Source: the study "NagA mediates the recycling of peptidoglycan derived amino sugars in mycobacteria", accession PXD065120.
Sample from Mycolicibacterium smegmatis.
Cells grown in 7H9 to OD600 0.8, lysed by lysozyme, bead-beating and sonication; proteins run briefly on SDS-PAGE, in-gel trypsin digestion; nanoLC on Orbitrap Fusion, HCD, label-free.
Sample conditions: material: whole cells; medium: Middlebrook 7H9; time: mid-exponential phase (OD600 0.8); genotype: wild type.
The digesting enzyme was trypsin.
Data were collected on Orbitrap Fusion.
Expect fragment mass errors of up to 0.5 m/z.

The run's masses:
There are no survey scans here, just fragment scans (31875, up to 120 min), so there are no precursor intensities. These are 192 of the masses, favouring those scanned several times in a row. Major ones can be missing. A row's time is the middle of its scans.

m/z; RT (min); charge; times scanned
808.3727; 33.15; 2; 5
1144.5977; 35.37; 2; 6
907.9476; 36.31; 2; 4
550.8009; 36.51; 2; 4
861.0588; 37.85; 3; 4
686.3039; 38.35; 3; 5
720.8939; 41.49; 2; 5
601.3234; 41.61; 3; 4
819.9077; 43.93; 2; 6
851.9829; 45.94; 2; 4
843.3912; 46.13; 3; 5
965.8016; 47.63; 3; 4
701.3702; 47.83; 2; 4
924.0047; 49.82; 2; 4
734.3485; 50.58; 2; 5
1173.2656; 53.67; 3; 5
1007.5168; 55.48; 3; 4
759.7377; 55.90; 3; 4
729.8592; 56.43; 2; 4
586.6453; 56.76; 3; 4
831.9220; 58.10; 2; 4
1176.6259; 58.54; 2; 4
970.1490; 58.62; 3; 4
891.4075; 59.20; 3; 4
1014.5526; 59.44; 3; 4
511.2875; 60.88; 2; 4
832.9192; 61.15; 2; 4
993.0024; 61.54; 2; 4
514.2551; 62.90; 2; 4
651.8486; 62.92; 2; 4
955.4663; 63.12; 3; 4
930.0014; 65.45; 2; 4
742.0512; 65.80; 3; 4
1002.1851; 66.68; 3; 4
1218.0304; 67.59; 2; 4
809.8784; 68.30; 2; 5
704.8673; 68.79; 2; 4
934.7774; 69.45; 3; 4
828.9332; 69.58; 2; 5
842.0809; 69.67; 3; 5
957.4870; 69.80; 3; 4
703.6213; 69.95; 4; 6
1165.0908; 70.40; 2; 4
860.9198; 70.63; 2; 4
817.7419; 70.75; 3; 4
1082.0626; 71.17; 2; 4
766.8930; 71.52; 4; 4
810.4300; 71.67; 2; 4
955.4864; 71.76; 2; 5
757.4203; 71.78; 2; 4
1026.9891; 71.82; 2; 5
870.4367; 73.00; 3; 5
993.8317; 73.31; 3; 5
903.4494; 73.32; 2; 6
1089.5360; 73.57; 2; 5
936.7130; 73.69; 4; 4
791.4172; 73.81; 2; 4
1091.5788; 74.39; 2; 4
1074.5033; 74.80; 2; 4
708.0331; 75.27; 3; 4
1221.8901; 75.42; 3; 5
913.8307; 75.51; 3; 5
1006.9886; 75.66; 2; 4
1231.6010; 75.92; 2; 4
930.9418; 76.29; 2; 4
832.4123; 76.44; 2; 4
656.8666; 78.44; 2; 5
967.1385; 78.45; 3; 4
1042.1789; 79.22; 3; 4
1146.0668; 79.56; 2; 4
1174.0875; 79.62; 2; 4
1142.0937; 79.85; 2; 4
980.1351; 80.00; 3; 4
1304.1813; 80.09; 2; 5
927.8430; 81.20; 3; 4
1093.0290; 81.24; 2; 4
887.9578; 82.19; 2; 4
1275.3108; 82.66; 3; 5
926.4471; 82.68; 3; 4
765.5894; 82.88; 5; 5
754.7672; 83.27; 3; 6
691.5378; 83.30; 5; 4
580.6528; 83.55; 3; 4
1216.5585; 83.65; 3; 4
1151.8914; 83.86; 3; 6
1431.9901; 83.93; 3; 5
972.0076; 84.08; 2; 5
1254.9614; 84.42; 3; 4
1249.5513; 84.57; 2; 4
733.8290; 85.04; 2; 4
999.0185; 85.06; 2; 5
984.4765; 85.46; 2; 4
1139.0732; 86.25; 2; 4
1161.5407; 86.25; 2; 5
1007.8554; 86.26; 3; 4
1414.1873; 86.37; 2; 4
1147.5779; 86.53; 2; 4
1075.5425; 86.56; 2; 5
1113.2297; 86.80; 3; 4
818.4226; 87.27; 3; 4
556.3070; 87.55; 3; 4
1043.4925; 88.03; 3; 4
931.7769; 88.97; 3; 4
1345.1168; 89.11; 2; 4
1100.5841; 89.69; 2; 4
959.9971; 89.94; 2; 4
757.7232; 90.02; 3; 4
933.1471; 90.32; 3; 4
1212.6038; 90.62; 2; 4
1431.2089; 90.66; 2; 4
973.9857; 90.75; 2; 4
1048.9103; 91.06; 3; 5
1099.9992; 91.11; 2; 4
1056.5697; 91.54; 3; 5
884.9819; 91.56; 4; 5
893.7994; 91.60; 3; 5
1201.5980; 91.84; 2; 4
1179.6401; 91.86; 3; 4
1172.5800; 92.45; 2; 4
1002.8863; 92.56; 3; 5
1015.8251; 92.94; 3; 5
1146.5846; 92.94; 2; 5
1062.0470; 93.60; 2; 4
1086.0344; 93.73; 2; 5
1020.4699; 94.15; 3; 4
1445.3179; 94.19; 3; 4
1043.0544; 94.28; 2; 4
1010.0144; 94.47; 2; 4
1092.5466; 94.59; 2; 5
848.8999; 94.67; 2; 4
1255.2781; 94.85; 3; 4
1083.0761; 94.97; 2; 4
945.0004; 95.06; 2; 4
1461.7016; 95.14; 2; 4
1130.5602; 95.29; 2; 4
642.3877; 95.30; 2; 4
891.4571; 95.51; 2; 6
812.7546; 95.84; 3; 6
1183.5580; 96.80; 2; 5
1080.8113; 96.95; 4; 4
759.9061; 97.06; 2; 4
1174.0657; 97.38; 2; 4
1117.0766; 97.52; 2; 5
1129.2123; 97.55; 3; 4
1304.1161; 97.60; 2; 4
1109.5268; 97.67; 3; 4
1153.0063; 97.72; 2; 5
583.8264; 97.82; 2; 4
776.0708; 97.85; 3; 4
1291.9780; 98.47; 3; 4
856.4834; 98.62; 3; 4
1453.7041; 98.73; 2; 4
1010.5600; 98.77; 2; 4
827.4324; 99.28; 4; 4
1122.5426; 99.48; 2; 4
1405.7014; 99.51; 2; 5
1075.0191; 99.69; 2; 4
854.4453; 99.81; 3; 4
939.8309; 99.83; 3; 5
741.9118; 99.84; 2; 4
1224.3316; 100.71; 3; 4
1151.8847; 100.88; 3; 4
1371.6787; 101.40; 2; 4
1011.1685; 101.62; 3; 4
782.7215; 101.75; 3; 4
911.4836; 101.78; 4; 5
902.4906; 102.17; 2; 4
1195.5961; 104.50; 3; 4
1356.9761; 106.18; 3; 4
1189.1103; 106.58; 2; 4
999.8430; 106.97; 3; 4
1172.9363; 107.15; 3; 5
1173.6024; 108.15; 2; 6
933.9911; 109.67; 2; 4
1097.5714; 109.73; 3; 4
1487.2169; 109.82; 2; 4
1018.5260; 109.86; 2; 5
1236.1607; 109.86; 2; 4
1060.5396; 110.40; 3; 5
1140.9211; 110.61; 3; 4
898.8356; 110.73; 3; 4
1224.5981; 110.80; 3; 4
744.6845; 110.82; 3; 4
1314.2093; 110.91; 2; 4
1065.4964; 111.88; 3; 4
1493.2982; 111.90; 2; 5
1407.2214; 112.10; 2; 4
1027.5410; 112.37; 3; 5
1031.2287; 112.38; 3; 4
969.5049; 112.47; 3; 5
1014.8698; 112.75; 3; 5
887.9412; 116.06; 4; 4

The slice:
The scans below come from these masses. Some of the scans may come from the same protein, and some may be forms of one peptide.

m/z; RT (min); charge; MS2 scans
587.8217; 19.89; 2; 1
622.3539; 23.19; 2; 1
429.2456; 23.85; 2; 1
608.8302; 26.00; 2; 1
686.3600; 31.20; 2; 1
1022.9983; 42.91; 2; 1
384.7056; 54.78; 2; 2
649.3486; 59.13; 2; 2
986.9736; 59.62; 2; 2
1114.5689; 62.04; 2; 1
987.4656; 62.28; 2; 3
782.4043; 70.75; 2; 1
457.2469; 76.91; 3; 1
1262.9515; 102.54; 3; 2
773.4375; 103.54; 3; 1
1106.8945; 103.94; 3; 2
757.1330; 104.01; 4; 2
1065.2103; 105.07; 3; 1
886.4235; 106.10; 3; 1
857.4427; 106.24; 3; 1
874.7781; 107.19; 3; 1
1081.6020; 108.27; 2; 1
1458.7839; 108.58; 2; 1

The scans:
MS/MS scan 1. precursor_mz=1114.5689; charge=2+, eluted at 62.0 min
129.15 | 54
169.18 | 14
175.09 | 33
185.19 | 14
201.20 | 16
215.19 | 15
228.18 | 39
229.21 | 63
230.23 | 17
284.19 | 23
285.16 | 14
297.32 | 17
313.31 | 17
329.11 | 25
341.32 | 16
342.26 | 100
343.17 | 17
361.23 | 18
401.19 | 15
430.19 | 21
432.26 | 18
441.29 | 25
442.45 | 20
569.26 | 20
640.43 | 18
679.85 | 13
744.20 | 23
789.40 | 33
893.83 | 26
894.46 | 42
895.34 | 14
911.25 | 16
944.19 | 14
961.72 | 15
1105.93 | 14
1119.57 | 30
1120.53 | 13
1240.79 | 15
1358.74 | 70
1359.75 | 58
Labelled peaks:
175.09: y1
201.20: a2
229.21: b2
342.26: b3
430.19: y4-NH3
441.29: b4
679.85: y15²⁺
744.20: y16²⁺
789.40: y8
894.46: y18²⁺
944.19: y19²⁺
1105.93: p-H2O²⁺
1119.57: y12
1120.53: y12+i
1358.74: y15
1359.75: y15+i
Proposed peptide: DLLVWDKPAASATAPSGTGQSR, probability 90%

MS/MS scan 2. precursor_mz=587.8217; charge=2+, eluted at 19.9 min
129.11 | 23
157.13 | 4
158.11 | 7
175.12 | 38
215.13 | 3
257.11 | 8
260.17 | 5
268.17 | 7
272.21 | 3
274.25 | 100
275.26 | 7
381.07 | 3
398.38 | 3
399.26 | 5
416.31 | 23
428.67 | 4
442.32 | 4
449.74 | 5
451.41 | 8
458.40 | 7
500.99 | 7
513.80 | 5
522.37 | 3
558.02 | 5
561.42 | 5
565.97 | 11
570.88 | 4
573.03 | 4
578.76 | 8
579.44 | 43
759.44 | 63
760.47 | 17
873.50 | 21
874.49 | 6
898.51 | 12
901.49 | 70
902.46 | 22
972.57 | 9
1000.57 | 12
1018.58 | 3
Labelled peaks:
157.13: y1-H2O
158.11: y1-NH3
175.12: y1
257.11: y2-NH3
260.17: b2
272.21: y5-H2O²⁺
274.25: y2
398.38: b3-H2O
399.26: b3-NH3
416.31: b3
451.41: b8²⁺
458.40: y8²⁺
522.37: y9²⁺
561.42: y5
578.76: p-H2O²⁺
759.44: y7
760.47: y7+i
873.50: a8
898.51: y8-NH3
901.49: b8
902.46: b8+i
972.57: a9
1000.57: b9
Proposed peptide: MKRPTASEVR, probability 99%
Source protein: Anthranilate phosphoribosyltransferase (trpD, A0R048)

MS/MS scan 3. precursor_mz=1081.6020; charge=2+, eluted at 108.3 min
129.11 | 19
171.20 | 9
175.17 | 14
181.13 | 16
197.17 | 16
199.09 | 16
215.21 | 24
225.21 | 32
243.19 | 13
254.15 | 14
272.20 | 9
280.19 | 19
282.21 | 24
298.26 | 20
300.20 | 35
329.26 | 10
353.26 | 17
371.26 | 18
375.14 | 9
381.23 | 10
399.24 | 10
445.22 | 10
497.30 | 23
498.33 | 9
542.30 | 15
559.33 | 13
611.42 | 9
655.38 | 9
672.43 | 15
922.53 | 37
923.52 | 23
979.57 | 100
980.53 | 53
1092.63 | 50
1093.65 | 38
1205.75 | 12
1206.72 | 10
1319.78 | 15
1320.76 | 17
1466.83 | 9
Labelled peaks:
175.17: y1
215.21: a2
225.21: b2-H2O
243.19: b2
254.15: y2-H2O
272.20: y2 or a3
282.21: b3-H2O
300.20: b3
329.26: y3
371.26: a4
381.23: b4-H2O
399.24: b4
497.30: y5
498.33: y5+i
611.42: y6
922.53: y9
923.52: y9+i
979.57: y10
980.53: y10+i
1092.63: y11
1093.65: y11+i
1205.75: y12
1206.72: y12+i
1319.78: y13
1320.76: b13-NH3
1466.83: y14
Proposed peptide: EIGVPTVFNLLGPLTNPAGPR, probability 99%
Source protein: Anthranilate phosphoribosyltransferase (trpD, A0R048)

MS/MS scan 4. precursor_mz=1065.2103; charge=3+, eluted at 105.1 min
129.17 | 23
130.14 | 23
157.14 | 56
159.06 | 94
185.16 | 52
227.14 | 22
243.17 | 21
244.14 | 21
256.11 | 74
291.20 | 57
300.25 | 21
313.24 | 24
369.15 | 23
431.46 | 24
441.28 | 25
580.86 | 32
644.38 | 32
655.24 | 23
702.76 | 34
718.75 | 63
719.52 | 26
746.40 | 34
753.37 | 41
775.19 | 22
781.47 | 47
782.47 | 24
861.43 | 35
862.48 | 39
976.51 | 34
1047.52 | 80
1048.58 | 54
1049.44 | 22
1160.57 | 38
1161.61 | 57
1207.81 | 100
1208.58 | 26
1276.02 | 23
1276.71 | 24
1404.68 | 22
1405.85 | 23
Labelled peaks:
157.14: a2
159.06: immonium W
185.16: b2
256.11: b3
291.20: y3
369.15: b4
431.46: y8²⁺
580.86: y11²⁺
644.38: b6
718.75: b13²⁺
746.40: y7
775.19: b14²⁺
781.47: b7
782.47: b7+i
861.43: y8
976.51: y9
1047.52: y10
1048.58: y10+i
1160.57: y11
1276.02: y23²⁺
1404.68: y25-NH3²⁺ or y25-H2O²⁺
Proposed peptide: ALALQFHPEVDVDLLEGWLADDREGISGK, probability 99%
Source protein: Glutamine amidotransferase class-I (MSMEI_4116, I7FPD2)

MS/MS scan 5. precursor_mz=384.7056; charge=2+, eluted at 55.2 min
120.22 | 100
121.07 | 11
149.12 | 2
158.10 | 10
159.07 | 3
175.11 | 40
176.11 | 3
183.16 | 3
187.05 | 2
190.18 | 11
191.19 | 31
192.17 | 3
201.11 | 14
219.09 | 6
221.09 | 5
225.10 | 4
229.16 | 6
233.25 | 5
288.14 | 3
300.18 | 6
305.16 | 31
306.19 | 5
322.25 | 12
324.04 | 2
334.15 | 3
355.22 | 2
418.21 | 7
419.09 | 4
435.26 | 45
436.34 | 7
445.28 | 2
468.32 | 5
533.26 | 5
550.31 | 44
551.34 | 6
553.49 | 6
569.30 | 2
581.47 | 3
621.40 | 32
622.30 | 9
Labelled peaks:
191.19: a2
201.11: b2-H2O
219.09: b2
533.26: y5-NH3
550.31: y5
551.34: y5+i
621.40: y6
Proposed peptide: FAAAFNK, probability 95%
Source protein: Uncharacterized protein (MSMEG_3537, A0QY52)

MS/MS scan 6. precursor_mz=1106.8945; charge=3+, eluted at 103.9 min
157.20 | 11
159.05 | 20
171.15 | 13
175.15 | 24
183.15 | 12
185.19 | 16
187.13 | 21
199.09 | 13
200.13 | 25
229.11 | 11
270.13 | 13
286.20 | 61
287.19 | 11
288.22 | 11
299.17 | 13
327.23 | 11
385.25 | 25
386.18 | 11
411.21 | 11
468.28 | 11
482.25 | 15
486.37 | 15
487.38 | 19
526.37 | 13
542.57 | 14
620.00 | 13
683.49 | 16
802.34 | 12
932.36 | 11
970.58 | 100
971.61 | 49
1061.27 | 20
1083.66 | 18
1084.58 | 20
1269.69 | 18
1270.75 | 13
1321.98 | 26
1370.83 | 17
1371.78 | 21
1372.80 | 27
Labelled peaks:
157.20: y1-H2O
159.05: immonium W
175.15: y1
187.13: b2
229.11: y2-NH3
286.20: b3
385.25: b4
487.38: y5
542.57: y10²⁺
683.49: b7
802.34: y7
970.58: y9
971.61: y9+i
1083.66: y10
1269.69: y11
1270.75: y11+i
Proposed peptide: DAVVLNAAGAM(ox)VAHAGLASDAQWLPAWEAGLAR, probability 90%
Source protein: Anthranilate phosphoribosyltransferase (trpD, A0R048)

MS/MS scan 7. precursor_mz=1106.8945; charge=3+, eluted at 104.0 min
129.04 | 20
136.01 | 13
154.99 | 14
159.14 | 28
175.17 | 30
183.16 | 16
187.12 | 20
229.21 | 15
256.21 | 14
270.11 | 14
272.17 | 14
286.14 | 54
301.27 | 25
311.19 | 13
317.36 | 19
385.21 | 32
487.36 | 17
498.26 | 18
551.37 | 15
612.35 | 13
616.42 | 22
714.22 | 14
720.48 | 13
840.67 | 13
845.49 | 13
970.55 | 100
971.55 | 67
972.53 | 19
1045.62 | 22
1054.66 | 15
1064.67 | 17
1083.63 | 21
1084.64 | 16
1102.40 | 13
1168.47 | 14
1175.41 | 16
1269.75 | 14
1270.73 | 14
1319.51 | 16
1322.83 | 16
Same precursor as scan 6 and at about the same time. Recurring here: scan 6's b2, b3, b4, y1, y5, y9, y10 and y11.
Labelled peaks:
159.14: immonium W
175.17: y1
187.12: b2
229.21: y2-NH3
286.14: b3
385.21: b4
487.36: y5
498.26: b5
612.35: b6
616.42: y6
970.55: y9
971.55: y9+i
1083.63: y10
1084.64: y10+i
1175.41: b24²⁺
1269.75: y11
1270.73: y11+i
Proposed peptide: DAVVLNAAGAM(ox)VAHAGLASDAQWLPAWEAGLAR, probability 90%
Source protein: Anthranilate phosphoribosyltransferase (trpD, A0R048)

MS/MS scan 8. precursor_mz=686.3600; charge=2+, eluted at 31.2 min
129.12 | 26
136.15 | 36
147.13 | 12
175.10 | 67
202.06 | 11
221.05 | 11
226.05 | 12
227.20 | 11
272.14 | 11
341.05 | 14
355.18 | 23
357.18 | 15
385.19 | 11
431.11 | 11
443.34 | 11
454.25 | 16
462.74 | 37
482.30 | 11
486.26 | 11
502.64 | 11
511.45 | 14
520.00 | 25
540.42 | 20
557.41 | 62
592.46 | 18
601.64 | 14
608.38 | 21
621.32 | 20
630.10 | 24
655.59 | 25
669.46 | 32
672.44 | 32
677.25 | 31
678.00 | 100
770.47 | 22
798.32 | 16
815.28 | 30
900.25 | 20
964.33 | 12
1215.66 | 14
Labelled peaks:
136.15: immonium Y
175.10: y1
431.11: b4-NH3
462.74: y7²⁺
520.00: y8²⁺
540.42: y4-NH3
557.41: y4
592.46: y9-H2O²⁺
601.64: y9²⁺
630.10: y10²⁺
672.44: y5
677.25: p-H2O²⁺
770.47: y6-NH3
798.32: b7-NH3
815.28: b7
Proposed peptide: LGYNHDDLRLR, probability 99%
Source protein: Glutamine amidotransferase class-I (MSMEI_4116, I7FPD2)

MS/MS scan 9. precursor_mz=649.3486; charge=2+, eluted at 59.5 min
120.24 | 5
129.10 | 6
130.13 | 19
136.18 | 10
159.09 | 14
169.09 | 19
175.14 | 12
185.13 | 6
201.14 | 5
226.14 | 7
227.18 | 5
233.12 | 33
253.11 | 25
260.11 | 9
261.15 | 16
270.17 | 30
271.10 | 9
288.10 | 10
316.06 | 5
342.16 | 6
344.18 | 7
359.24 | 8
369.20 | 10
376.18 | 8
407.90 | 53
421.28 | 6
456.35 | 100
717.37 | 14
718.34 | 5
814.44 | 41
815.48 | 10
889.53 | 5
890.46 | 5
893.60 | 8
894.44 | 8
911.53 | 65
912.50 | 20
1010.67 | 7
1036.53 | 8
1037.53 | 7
Labelled peaks:
175.14: y1
260.11: a2
270.17: b2-H2O
288.10: b2
342.16: y3-NH3
359.24: y3 or a3
369.20: b3-H2O
407.90: y8²⁺
456.35: y9²⁺
717.37: y7
718.34: y7+i
814.44: y8
815.48: y8+i
894.44: y9-NH3
911.53: y9
912.50: y9+i
1010.67: y10
Proposed peptide: WTVPPGATEIAR, probability 99%
Source protein: Glutamine amidotransferase class-I (MSMEI_4116, I7FPD2)

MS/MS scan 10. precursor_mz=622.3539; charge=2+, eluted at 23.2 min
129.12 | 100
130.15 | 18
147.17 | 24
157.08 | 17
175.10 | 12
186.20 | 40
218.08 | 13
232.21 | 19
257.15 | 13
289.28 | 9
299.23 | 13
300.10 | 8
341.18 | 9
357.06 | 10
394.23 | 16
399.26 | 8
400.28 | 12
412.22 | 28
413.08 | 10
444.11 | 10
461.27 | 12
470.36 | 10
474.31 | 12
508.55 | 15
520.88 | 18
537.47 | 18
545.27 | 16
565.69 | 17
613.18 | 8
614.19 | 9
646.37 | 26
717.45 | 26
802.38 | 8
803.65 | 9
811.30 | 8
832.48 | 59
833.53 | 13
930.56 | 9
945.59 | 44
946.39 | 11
Labelled peaks:
129.12: y1-H2O
147.17: y1
218.08: y2
289.28: y3
299.23: b3
394.23: b4-H2O
399.26: y4-H2O
400.28: y4-NH3
412.22: b4
413.08: b4+i
474.31: y5
537.47: y11²⁺
545.27: y6
646.37: y7
717.45: y8
832.48: y9
833.53: y9+i
945.59: y10
946.39: y10+i
Proposed peptide: LGKLDATAGQAAK, probability 99%
Source protein: 3-hydroxybutyryl-CoA dehydrogenase (MSMEG_4116, A0QZR0)

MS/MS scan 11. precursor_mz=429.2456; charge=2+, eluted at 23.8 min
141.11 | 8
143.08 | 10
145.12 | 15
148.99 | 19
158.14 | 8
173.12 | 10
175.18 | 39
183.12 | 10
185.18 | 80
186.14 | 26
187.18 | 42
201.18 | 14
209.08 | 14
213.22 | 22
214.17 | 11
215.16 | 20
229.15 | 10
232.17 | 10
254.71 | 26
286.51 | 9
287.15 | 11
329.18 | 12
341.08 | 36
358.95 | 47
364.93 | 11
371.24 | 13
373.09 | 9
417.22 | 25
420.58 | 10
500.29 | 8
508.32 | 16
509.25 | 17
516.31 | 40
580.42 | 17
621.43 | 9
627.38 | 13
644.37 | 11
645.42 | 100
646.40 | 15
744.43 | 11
Labelled peaks:
158.14: y1-NH3
175.18: y1
185.18: a2
213.22: b2
215.16: y2-NH3
232.17: y2
329.18: y3-NH3
417.22: y4
420.58: p-H2O²⁺
516.31: y5
627.38: y6-H2O
645.42: y6
646.40: y6+i
744.43: y7
Proposed peptide: LVEVANGR, probability 99%
Source protein: 3-hydroxybutyryl-CoA dehydrogenase (MSMEG_4116, A0QZR0)

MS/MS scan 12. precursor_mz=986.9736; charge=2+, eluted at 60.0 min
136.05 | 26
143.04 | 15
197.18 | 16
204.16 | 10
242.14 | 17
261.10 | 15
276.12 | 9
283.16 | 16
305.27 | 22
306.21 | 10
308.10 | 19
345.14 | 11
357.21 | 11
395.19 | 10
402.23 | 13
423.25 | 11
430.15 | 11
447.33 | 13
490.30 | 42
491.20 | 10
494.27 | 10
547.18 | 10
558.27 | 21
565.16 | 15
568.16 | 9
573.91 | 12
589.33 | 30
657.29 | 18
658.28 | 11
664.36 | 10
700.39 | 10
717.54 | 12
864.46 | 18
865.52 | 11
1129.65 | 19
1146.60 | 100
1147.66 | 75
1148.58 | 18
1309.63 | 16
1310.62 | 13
Labelled peaks:
136.05: immonium Y
143.04: b2
204.16: y2
242.14: b3
305.27: y3
357.21: b4
490.30: y5
491.20: y5+i
573.91: y11²⁺
589.33: y6
664.36: b7
700.39: y7-NH3
717.54: y7
864.46: y8
865.52: y8+i
1129.65: y11-NH3
1146.60: y11
1147.66: y11+i
1309.63: y12
1310.62: y12+i
Proposed peptide: AAVDSGYYPGQFQVGQTGK, probability 99%
Source protein: Electron transfer flavoprotein alpha-subunit (etfA, I7FZT6)

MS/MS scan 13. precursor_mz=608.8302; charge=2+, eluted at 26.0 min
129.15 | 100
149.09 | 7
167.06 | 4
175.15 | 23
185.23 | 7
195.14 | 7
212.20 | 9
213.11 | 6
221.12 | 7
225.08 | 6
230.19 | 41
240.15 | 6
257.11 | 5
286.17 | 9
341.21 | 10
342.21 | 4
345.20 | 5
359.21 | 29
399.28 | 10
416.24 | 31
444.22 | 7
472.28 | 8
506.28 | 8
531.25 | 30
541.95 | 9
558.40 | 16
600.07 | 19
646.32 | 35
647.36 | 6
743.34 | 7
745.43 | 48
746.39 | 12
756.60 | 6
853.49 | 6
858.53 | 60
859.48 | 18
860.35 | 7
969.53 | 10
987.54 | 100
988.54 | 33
Labelled peaks:
175.15: y1
212.20: b2-H2O
230.19: b2
286.17: b5²⁺
341.21: b3-H2O
345.20: y3
359.21: b3
399.28: y4-NH3
416.24: y4
444.22: a4
472.28: b4
531.25: y5
558.40: y10²⁺
600.07: p-H2O²⁺
646.32: y6
647.36: y6+i
745.43: y7
746.39: y7+i
858.53: y8
859.48: y8+i
969.53: y9-H2O
987.54: y9
988.54: y9+i
Proposed peptide: TKELVDDAAVR, probability 99%
Source protein: Glutamine amidotransferase class-I (MSMEI_4116, I7FPD2)

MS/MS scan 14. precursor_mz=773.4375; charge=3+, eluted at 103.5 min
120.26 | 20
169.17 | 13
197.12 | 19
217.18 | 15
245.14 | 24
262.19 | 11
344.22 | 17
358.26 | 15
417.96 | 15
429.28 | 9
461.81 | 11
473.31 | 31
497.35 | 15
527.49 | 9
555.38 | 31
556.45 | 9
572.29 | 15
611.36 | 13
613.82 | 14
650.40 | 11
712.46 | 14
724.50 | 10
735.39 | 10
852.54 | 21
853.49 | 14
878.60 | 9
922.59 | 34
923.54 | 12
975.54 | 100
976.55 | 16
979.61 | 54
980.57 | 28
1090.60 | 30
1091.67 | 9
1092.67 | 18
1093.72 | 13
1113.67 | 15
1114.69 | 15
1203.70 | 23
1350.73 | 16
Against scan 3, the neutral mass is about 156.10 Da heavier. Recurring here: that scan's y5, y6, y9, y10 and y11. Moved by the same mass: that scan's b4 to 555.38 (b5 here).
Labelled peaks:
120.26: immonium F
461.81: y9²⁺
497.35: y5
555.38: b5
556.45: b5+i
611.36: y6
613.82: b11²⁺
712.46: y7
735.39: b7-H2O
852.54: b8
853.49: b8+i
922.59: y9
923.54: y9+i
979.61: y10
980.57: y10+i
1092.67: y11
1093.72: y11+i
1113.67: b10
Proposed peptide: REIGVPTVFNLLGPLTNPAGPR, probability 90%
Source protein: Anthranilate phosphoribosyltransferase (trpD, A0R048)

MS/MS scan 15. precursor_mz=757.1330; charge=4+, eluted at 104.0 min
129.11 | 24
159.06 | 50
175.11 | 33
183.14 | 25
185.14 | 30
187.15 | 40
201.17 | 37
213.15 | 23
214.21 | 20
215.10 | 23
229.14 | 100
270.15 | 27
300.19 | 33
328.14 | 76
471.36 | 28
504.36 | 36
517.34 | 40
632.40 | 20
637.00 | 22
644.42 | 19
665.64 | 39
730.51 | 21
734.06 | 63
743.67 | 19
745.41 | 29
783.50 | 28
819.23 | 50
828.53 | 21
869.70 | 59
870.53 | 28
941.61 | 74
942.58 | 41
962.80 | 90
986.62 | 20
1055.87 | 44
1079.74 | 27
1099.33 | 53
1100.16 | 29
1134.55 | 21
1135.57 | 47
Labelled peaks:
159.06: immonium W
175.11: y1
201.17: a2
229.14: b2
300.19: a3
328.14: b3
471.36: y9²⁺
517.34: y5
632.40: y6
637.00: y12²⁺
665.64: y13²⁺
734.06: y14²⁺
745.41: y7
783.50: y15²⁺
819.23: y16²⁺
869.70: y17²⁺
941.61: y9
942.58: y9+i
962.80: y18²⁺
1055.87: y19²⁺
1099.33: y20²⁺
1134.55: y21²⁺
1135.57: y11
Proposed peptide: IDVLDAMASWWTAVHGHGHPVLDAAISR, probability 99%
Source protein: Adenosylmethionine-8-amino-7-oxononanoate aminotransferase (bioA, I7FDI4)

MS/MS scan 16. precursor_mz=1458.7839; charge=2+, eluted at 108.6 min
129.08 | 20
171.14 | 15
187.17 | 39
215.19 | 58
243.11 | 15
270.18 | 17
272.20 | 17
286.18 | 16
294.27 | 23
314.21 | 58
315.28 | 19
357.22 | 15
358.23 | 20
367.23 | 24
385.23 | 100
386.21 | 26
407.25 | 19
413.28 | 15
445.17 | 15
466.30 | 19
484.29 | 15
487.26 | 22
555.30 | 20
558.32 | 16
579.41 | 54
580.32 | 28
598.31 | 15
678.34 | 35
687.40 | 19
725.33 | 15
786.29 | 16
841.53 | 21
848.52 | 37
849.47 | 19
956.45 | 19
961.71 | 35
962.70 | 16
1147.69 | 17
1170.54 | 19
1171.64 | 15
Labelled peaks:
129.08: y1-H2O
187.17: a2
215.19: b2
286.18: a3
294.27: y2
314.21: b3
357.22: a4
367.23: b4-H2O
385.23: b4
386.21: b4+i
407.25: y3
466.30: b5-H2O
484.29: b5
579.41: y5
598.31: b6
678.34: y6
841.53: b8
848.52: y8
849.47: y8+i
961.71: y9
962.70: y9+i
1147.69: y11
1170.54: b11
1171.64: b11+i
Proposed peptide: TIVAVNKDEEAPIFEIADLGIVGDLFK, probability 99%
Source protein: Electron transfer flavoprotein alpha-subunit (etfA, I7FZT6)

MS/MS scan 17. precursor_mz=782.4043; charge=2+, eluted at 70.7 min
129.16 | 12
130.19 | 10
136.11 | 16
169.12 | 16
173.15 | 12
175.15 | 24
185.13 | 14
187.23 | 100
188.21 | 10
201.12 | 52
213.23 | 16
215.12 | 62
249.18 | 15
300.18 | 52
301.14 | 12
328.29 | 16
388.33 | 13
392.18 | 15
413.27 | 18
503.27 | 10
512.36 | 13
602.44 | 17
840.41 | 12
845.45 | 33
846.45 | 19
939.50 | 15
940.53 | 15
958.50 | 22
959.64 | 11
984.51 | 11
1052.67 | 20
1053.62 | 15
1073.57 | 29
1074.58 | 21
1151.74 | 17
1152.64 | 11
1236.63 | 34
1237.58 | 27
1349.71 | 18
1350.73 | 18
Labelled peaks:
136.11: immonium Y
175.15: y1
187.23: a2
215.12: b2
300.18: a3
328.29: b3
602.44: y5
845.45: y7
846.45: y7+i
940.53: y8-H2O
958.50: y8
959.64: y8+i
1073.57: y9
1074.58: y9+i
1236.63: y10
1237.58: y10+i
1349.71: y11
1350.73: y11+i
Proposed peptide: TILYDINEANLER, probability 99%
Source protein: 3-hydroxybutyryl-CoA dehydrogenase (MSMEG_4116, A0QZR0)

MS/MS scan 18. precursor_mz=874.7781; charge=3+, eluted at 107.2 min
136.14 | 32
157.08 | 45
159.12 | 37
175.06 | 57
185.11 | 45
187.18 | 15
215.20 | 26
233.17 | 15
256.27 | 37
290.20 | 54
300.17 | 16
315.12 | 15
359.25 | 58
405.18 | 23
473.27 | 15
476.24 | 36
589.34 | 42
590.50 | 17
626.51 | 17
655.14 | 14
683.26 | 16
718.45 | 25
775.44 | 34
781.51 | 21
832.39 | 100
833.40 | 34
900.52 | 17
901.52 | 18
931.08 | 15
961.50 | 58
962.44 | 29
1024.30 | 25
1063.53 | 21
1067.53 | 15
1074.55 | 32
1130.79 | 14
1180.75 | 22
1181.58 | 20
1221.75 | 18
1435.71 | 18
Against scan 4, the neutral mass is about 571.30 Da lighter. Recurring here: that scan's b2, b3, b7 and b13²⁺. Shifted by that mass: that scan's y7 to 175.06 (y1 here), y8 to 290.20 (y2 here), y9 to 405.18 (y3 here), y10 to 476.24 (y4 here), y11 to 589.34 (y5 here).
Labelled peaks:
157.08: a2 or y1-H2O
159.12: immonium W
175.06: y1
185.11: b2
256.27: b3
290.20: y2
405.18: y3
476.24: y4
589.34: y5
590.50: y5+i
718.45: b13²⁺
775.44: y6
781.51: b7
832.39: y7
833.40: y7+i
961.50: y8
962.44: y8+i
1063.53: y18²⁺
1074.55: y9
1221.75: b11
1435.71: b13
Proposed peptide: ALALQFHPEVDVDLLEGWLADDR, probability 99%
Source protein: Glutamine amidotransferase class-I (MSMEI_4116, I7FPD2)

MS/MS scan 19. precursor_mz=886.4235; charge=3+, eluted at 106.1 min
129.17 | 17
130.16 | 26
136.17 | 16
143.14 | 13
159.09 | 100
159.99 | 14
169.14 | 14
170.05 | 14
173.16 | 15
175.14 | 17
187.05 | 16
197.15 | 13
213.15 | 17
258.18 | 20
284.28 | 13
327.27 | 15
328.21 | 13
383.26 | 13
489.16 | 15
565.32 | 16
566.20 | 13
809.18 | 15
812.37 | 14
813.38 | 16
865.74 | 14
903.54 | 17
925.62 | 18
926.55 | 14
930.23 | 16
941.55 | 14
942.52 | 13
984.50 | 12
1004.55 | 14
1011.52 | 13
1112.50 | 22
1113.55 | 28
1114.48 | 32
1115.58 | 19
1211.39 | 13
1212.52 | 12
Labelled peaks:
129.17: y1-H2O
130.16: y1-NH3
136.17: immonium Y
159.09: immonium W
284.28: b2
383.26: b3
565.32: y4
1011.52: y8
1112.50: y9
1211.39: y10
1212.52: y10+i
Proposed peptide: WPVYEQSLVGTWVTAEMDMMRK, probability 90%
Source protein: Glutamine amidotransferase class-I (MSMEI_4116, I7FPD2)

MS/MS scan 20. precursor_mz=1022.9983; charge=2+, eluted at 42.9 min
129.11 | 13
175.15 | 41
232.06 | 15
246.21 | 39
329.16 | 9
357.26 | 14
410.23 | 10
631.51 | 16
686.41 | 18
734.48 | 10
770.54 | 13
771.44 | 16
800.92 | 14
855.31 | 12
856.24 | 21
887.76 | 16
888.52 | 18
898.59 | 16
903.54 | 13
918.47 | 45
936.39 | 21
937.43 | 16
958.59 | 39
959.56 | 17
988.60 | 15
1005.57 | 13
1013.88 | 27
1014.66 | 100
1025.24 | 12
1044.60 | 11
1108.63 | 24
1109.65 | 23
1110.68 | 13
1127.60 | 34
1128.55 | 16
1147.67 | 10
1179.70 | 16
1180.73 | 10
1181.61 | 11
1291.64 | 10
Labelled peaks:
129.11: a1
175.15: y1
246.21: y2
329.16: a3
357.26: b3
631.51: y6
686.41: b6
771.44: a7
898.59: b8
918.47: y9
1013.88: p-H2O²⁺
1127.60: b11
1128.55: b11+i
1147.67: y12
1181.61: b12-NH3
Proposed peptide: RAEISELVGGDASENAAEAR, probability 90%
Source protein: Anthranilate phosphoribosyltransferase (trpD, A0R048)

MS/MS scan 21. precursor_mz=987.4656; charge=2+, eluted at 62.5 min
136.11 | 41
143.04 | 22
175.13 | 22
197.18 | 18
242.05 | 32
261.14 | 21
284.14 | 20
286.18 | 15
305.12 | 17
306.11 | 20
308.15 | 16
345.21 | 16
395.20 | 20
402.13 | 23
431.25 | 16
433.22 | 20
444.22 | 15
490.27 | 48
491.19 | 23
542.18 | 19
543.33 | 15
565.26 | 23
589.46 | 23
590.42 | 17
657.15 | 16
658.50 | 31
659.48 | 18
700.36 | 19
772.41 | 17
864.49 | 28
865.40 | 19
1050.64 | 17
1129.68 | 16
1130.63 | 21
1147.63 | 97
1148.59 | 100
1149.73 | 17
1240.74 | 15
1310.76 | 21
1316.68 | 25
Compared with scan 12, this peptide measures about 0.98 Da heavier. Recurring here: scan 12's b2, b3, y3, y5, y6 and y8.
Labelled peaks:
136.11: immonium Y
143.04: b2
242.05: b3
305.12: y3
433.22: y4
444.22: b5
490.27: y5
589.46: y6
700.36: y7-NH3
864.49: y8
865.40: y8+i
1050.64: y10
1129.68: y11-H2O
1130.63: y11-NH3
1147.63: y11
1310.76: y12
Proposed peptide: AAVDSGYYPGQ(deam)FQVGQTGK, probability 55%; AAVDSGYYPGQFQ(deam)VGQTGK, probability 35%
Source protein: Electron transfer flavoprotein alpha-subunit (etfA, I7FZT6)

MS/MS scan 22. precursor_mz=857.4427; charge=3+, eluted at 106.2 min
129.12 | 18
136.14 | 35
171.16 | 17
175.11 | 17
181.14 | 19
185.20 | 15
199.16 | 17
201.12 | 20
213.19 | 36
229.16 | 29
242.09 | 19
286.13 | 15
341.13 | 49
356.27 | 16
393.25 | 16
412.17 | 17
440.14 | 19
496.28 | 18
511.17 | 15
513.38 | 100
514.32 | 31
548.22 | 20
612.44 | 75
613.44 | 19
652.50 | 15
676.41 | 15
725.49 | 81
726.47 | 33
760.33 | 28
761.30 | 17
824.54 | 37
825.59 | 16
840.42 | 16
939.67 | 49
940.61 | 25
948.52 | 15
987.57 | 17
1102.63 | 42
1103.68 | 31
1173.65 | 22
Labelled peaks:
136.14: immonium Y
175.11: y1
201.12: a2
229.16: b2
286.13: y3-NH3
496.28: y5-NH3
513.38: y5
514.32: y5+i
612.44: y6
613.44: y6+i
725.49: y7
726.47: y7+i
824.54: y8
825.59: y8+i
840.42: b9
939.67: y9
940.61: y9+i
987.57: b10
1102.63: y10
1103.68: y10+i
1173.65: y11
Proposed peptide: VETPAGDVAFPDPTAYDVIVPLGAR, probability 90%
Source protein: Glutamine amidotransferase class-I (MSMEI_4116, I7FPD2)

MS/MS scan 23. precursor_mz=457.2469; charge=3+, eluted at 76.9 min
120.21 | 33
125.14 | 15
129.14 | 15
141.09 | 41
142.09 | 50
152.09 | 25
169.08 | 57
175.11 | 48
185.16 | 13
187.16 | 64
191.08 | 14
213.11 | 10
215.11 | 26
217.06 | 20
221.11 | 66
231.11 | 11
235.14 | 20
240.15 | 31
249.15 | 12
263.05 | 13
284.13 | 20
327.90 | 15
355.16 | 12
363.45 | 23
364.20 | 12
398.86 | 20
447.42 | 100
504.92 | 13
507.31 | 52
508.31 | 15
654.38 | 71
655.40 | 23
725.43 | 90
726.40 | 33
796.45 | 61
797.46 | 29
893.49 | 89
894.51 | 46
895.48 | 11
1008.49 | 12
Labelled peaks:
120.21: immonium F
152.09: y2²⁺
175.11: y1
187.16: a2
215.11: b2
327.90: y5²⁺
363.45: y6²⁺
398.86: y7²⁺
447.42: y8²⁺
504.92: y9²⁺
507.31: y4
508.31: y4+i
654.38: y5
655.40: y5+i
725.43: y6
726.40: y6+i
796.45: y7
797.46: y7+i
893.49: y8
894.51: y8+i
1008.49: y9
Proposed peptide: LTFDPAAFGFKR, probability 99%
Source protein: Anthranilate phosphoribosyltransferase (trpD, A0R048)

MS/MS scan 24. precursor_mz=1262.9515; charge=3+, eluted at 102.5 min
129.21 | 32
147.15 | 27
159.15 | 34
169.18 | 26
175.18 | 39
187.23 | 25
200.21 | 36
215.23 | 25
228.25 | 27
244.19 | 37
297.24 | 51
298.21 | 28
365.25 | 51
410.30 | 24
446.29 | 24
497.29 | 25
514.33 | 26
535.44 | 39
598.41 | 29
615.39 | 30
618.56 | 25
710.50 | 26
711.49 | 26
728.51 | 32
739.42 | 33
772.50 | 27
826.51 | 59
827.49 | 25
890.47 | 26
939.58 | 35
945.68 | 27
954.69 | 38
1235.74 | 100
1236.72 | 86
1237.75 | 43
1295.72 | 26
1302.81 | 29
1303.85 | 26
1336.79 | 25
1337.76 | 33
Labelled peaks:
129.21: y1-H2O
147.15: y1
159.15: immonium W
187.23: a2
215.23: b2
365.25: y3
446.29: y4-H2O
535.44: y5
598.41: b6-NH3
615.39: b6
618.56: y12²⁺
710.50: b7-H2O
711.49: b7-NH3
728.51: b7
739.42: y7
826.51: y8
827.49: y8+i
939.58: y9 or b9
1235.74: y12
1236.72: y12+i
1336.79: y13
Proposed peptide: LTTGQNLPNGHAAWAMDQIMTGAATPAQISGFAVSMK, probability 90%
Source protein: Anthranilate phosphoribosyltransferase (trpD, A0R048)

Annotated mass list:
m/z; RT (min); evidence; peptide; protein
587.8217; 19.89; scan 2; MKRPTASEVR; trpD
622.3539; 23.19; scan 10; LGKLDATAGQAAK; 3-hydroxybutyryl-CoA dehydrogenase (A0QZR0)
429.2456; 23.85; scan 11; LVEVANGR; 3-hydroxybutyryl-CoA dehydrogenase (A0QZR0)
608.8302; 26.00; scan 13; TKELVDDAAVR; Glutamine amidotransferase class-I (I7FPD2)
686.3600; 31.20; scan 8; LGYNHDDLRLR; Glutamine amidotransferase class-I (I7FPD2)
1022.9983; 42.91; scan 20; RAEISELVGGDASENAAEAR; trpD
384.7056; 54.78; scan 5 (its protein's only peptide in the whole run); FAAAFNK; Uncharacterized protein (A0QY52) (rests on one peptide)
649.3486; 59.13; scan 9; WTVPPGATEIAR; Glutamine amidotransferase class-I (I7FPD2)
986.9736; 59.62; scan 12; AAVDSGYYPGQFQVGQTGK; etfA
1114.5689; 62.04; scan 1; DLLVWDKPAASATAPSGTGQSR; -
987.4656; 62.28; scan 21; AAVDSGYYPGQ(deam)FQVGQTGK (site uncertain); etfA
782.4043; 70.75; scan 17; TILYDINEANLER; 3-hydroxybutyryl-CoA dehydrogenase (A0QZR0)
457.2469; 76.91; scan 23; LTFDPAAFGFKR; trpD
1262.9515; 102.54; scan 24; LTTGQNLPNGHAAWAMDQIMTGAATPAQISGFAVSMK; trpD
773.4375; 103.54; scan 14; REIGVPTVFNLLGPLTNPAGPR; trpD
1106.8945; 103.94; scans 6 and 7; DAVVLNAAGAM(ox)VAHAGLASDAQWLPAWEAGLAR; trpD
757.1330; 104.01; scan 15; IDVLDAMASWWTAVHGHGHPVLDAAISR; bioA
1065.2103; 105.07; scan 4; ALALQFHPEVDVDLLEGWLADDREGISGK; Glutamine amidotransferase class-I (I7FPD2)
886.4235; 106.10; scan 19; WPVYEQSLVGTWVTAEMDMMRK; Glutamine amidotransferase class-I (I7FPD2)
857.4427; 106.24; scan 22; VETPAGDVAFPDPTAYDVIVPLGAR; Glutamine amidotransferase class-I (I7FPD2)
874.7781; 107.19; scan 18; ALALQFHPEVDVDLLEGWLADDR; Glutamine amidotransferase class-I (I7FPD2)
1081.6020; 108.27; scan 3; EIGVPTVFNLLGPLTNPAGPR; trpD
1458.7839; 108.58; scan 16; TIVAVNKDEEAPIFEIADLGIVGDLFK; etfA

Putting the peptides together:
- Scans 2, 3, 6, 7, 14, 20, 23 and 24: 7 peptides of Anthranilate phosphoribosyltransferase (trpD, A0R048). These scans cover residues 28-74, 188-209, 266-296 and 308-340 of its 364 residues.
- Scans 4, 8, 9, 13, 18, 19 and 22: 7 peptides of Glutamine amidotransferase class-I (MSMEI_4116, I7FPD2). These scans cover residues 47-93, 153-164 and 177-227 of its 246 residues.
- Scans 10, 11 and 17: 3 peptides of 3-hydroxybutyryl-CoA dehydrogenase (MSMEG_4116, A0QZR0). These scans cover residues 35-47, 62-74 and 156-163 of its 296 residues.
- Scans 12, 16 and 21: 2 peptides of Electron transfer flavoprotein alpha-subunit (etfA, I7FZT6). These scans cover residues 233-251 and 278-304 of its 318 residues.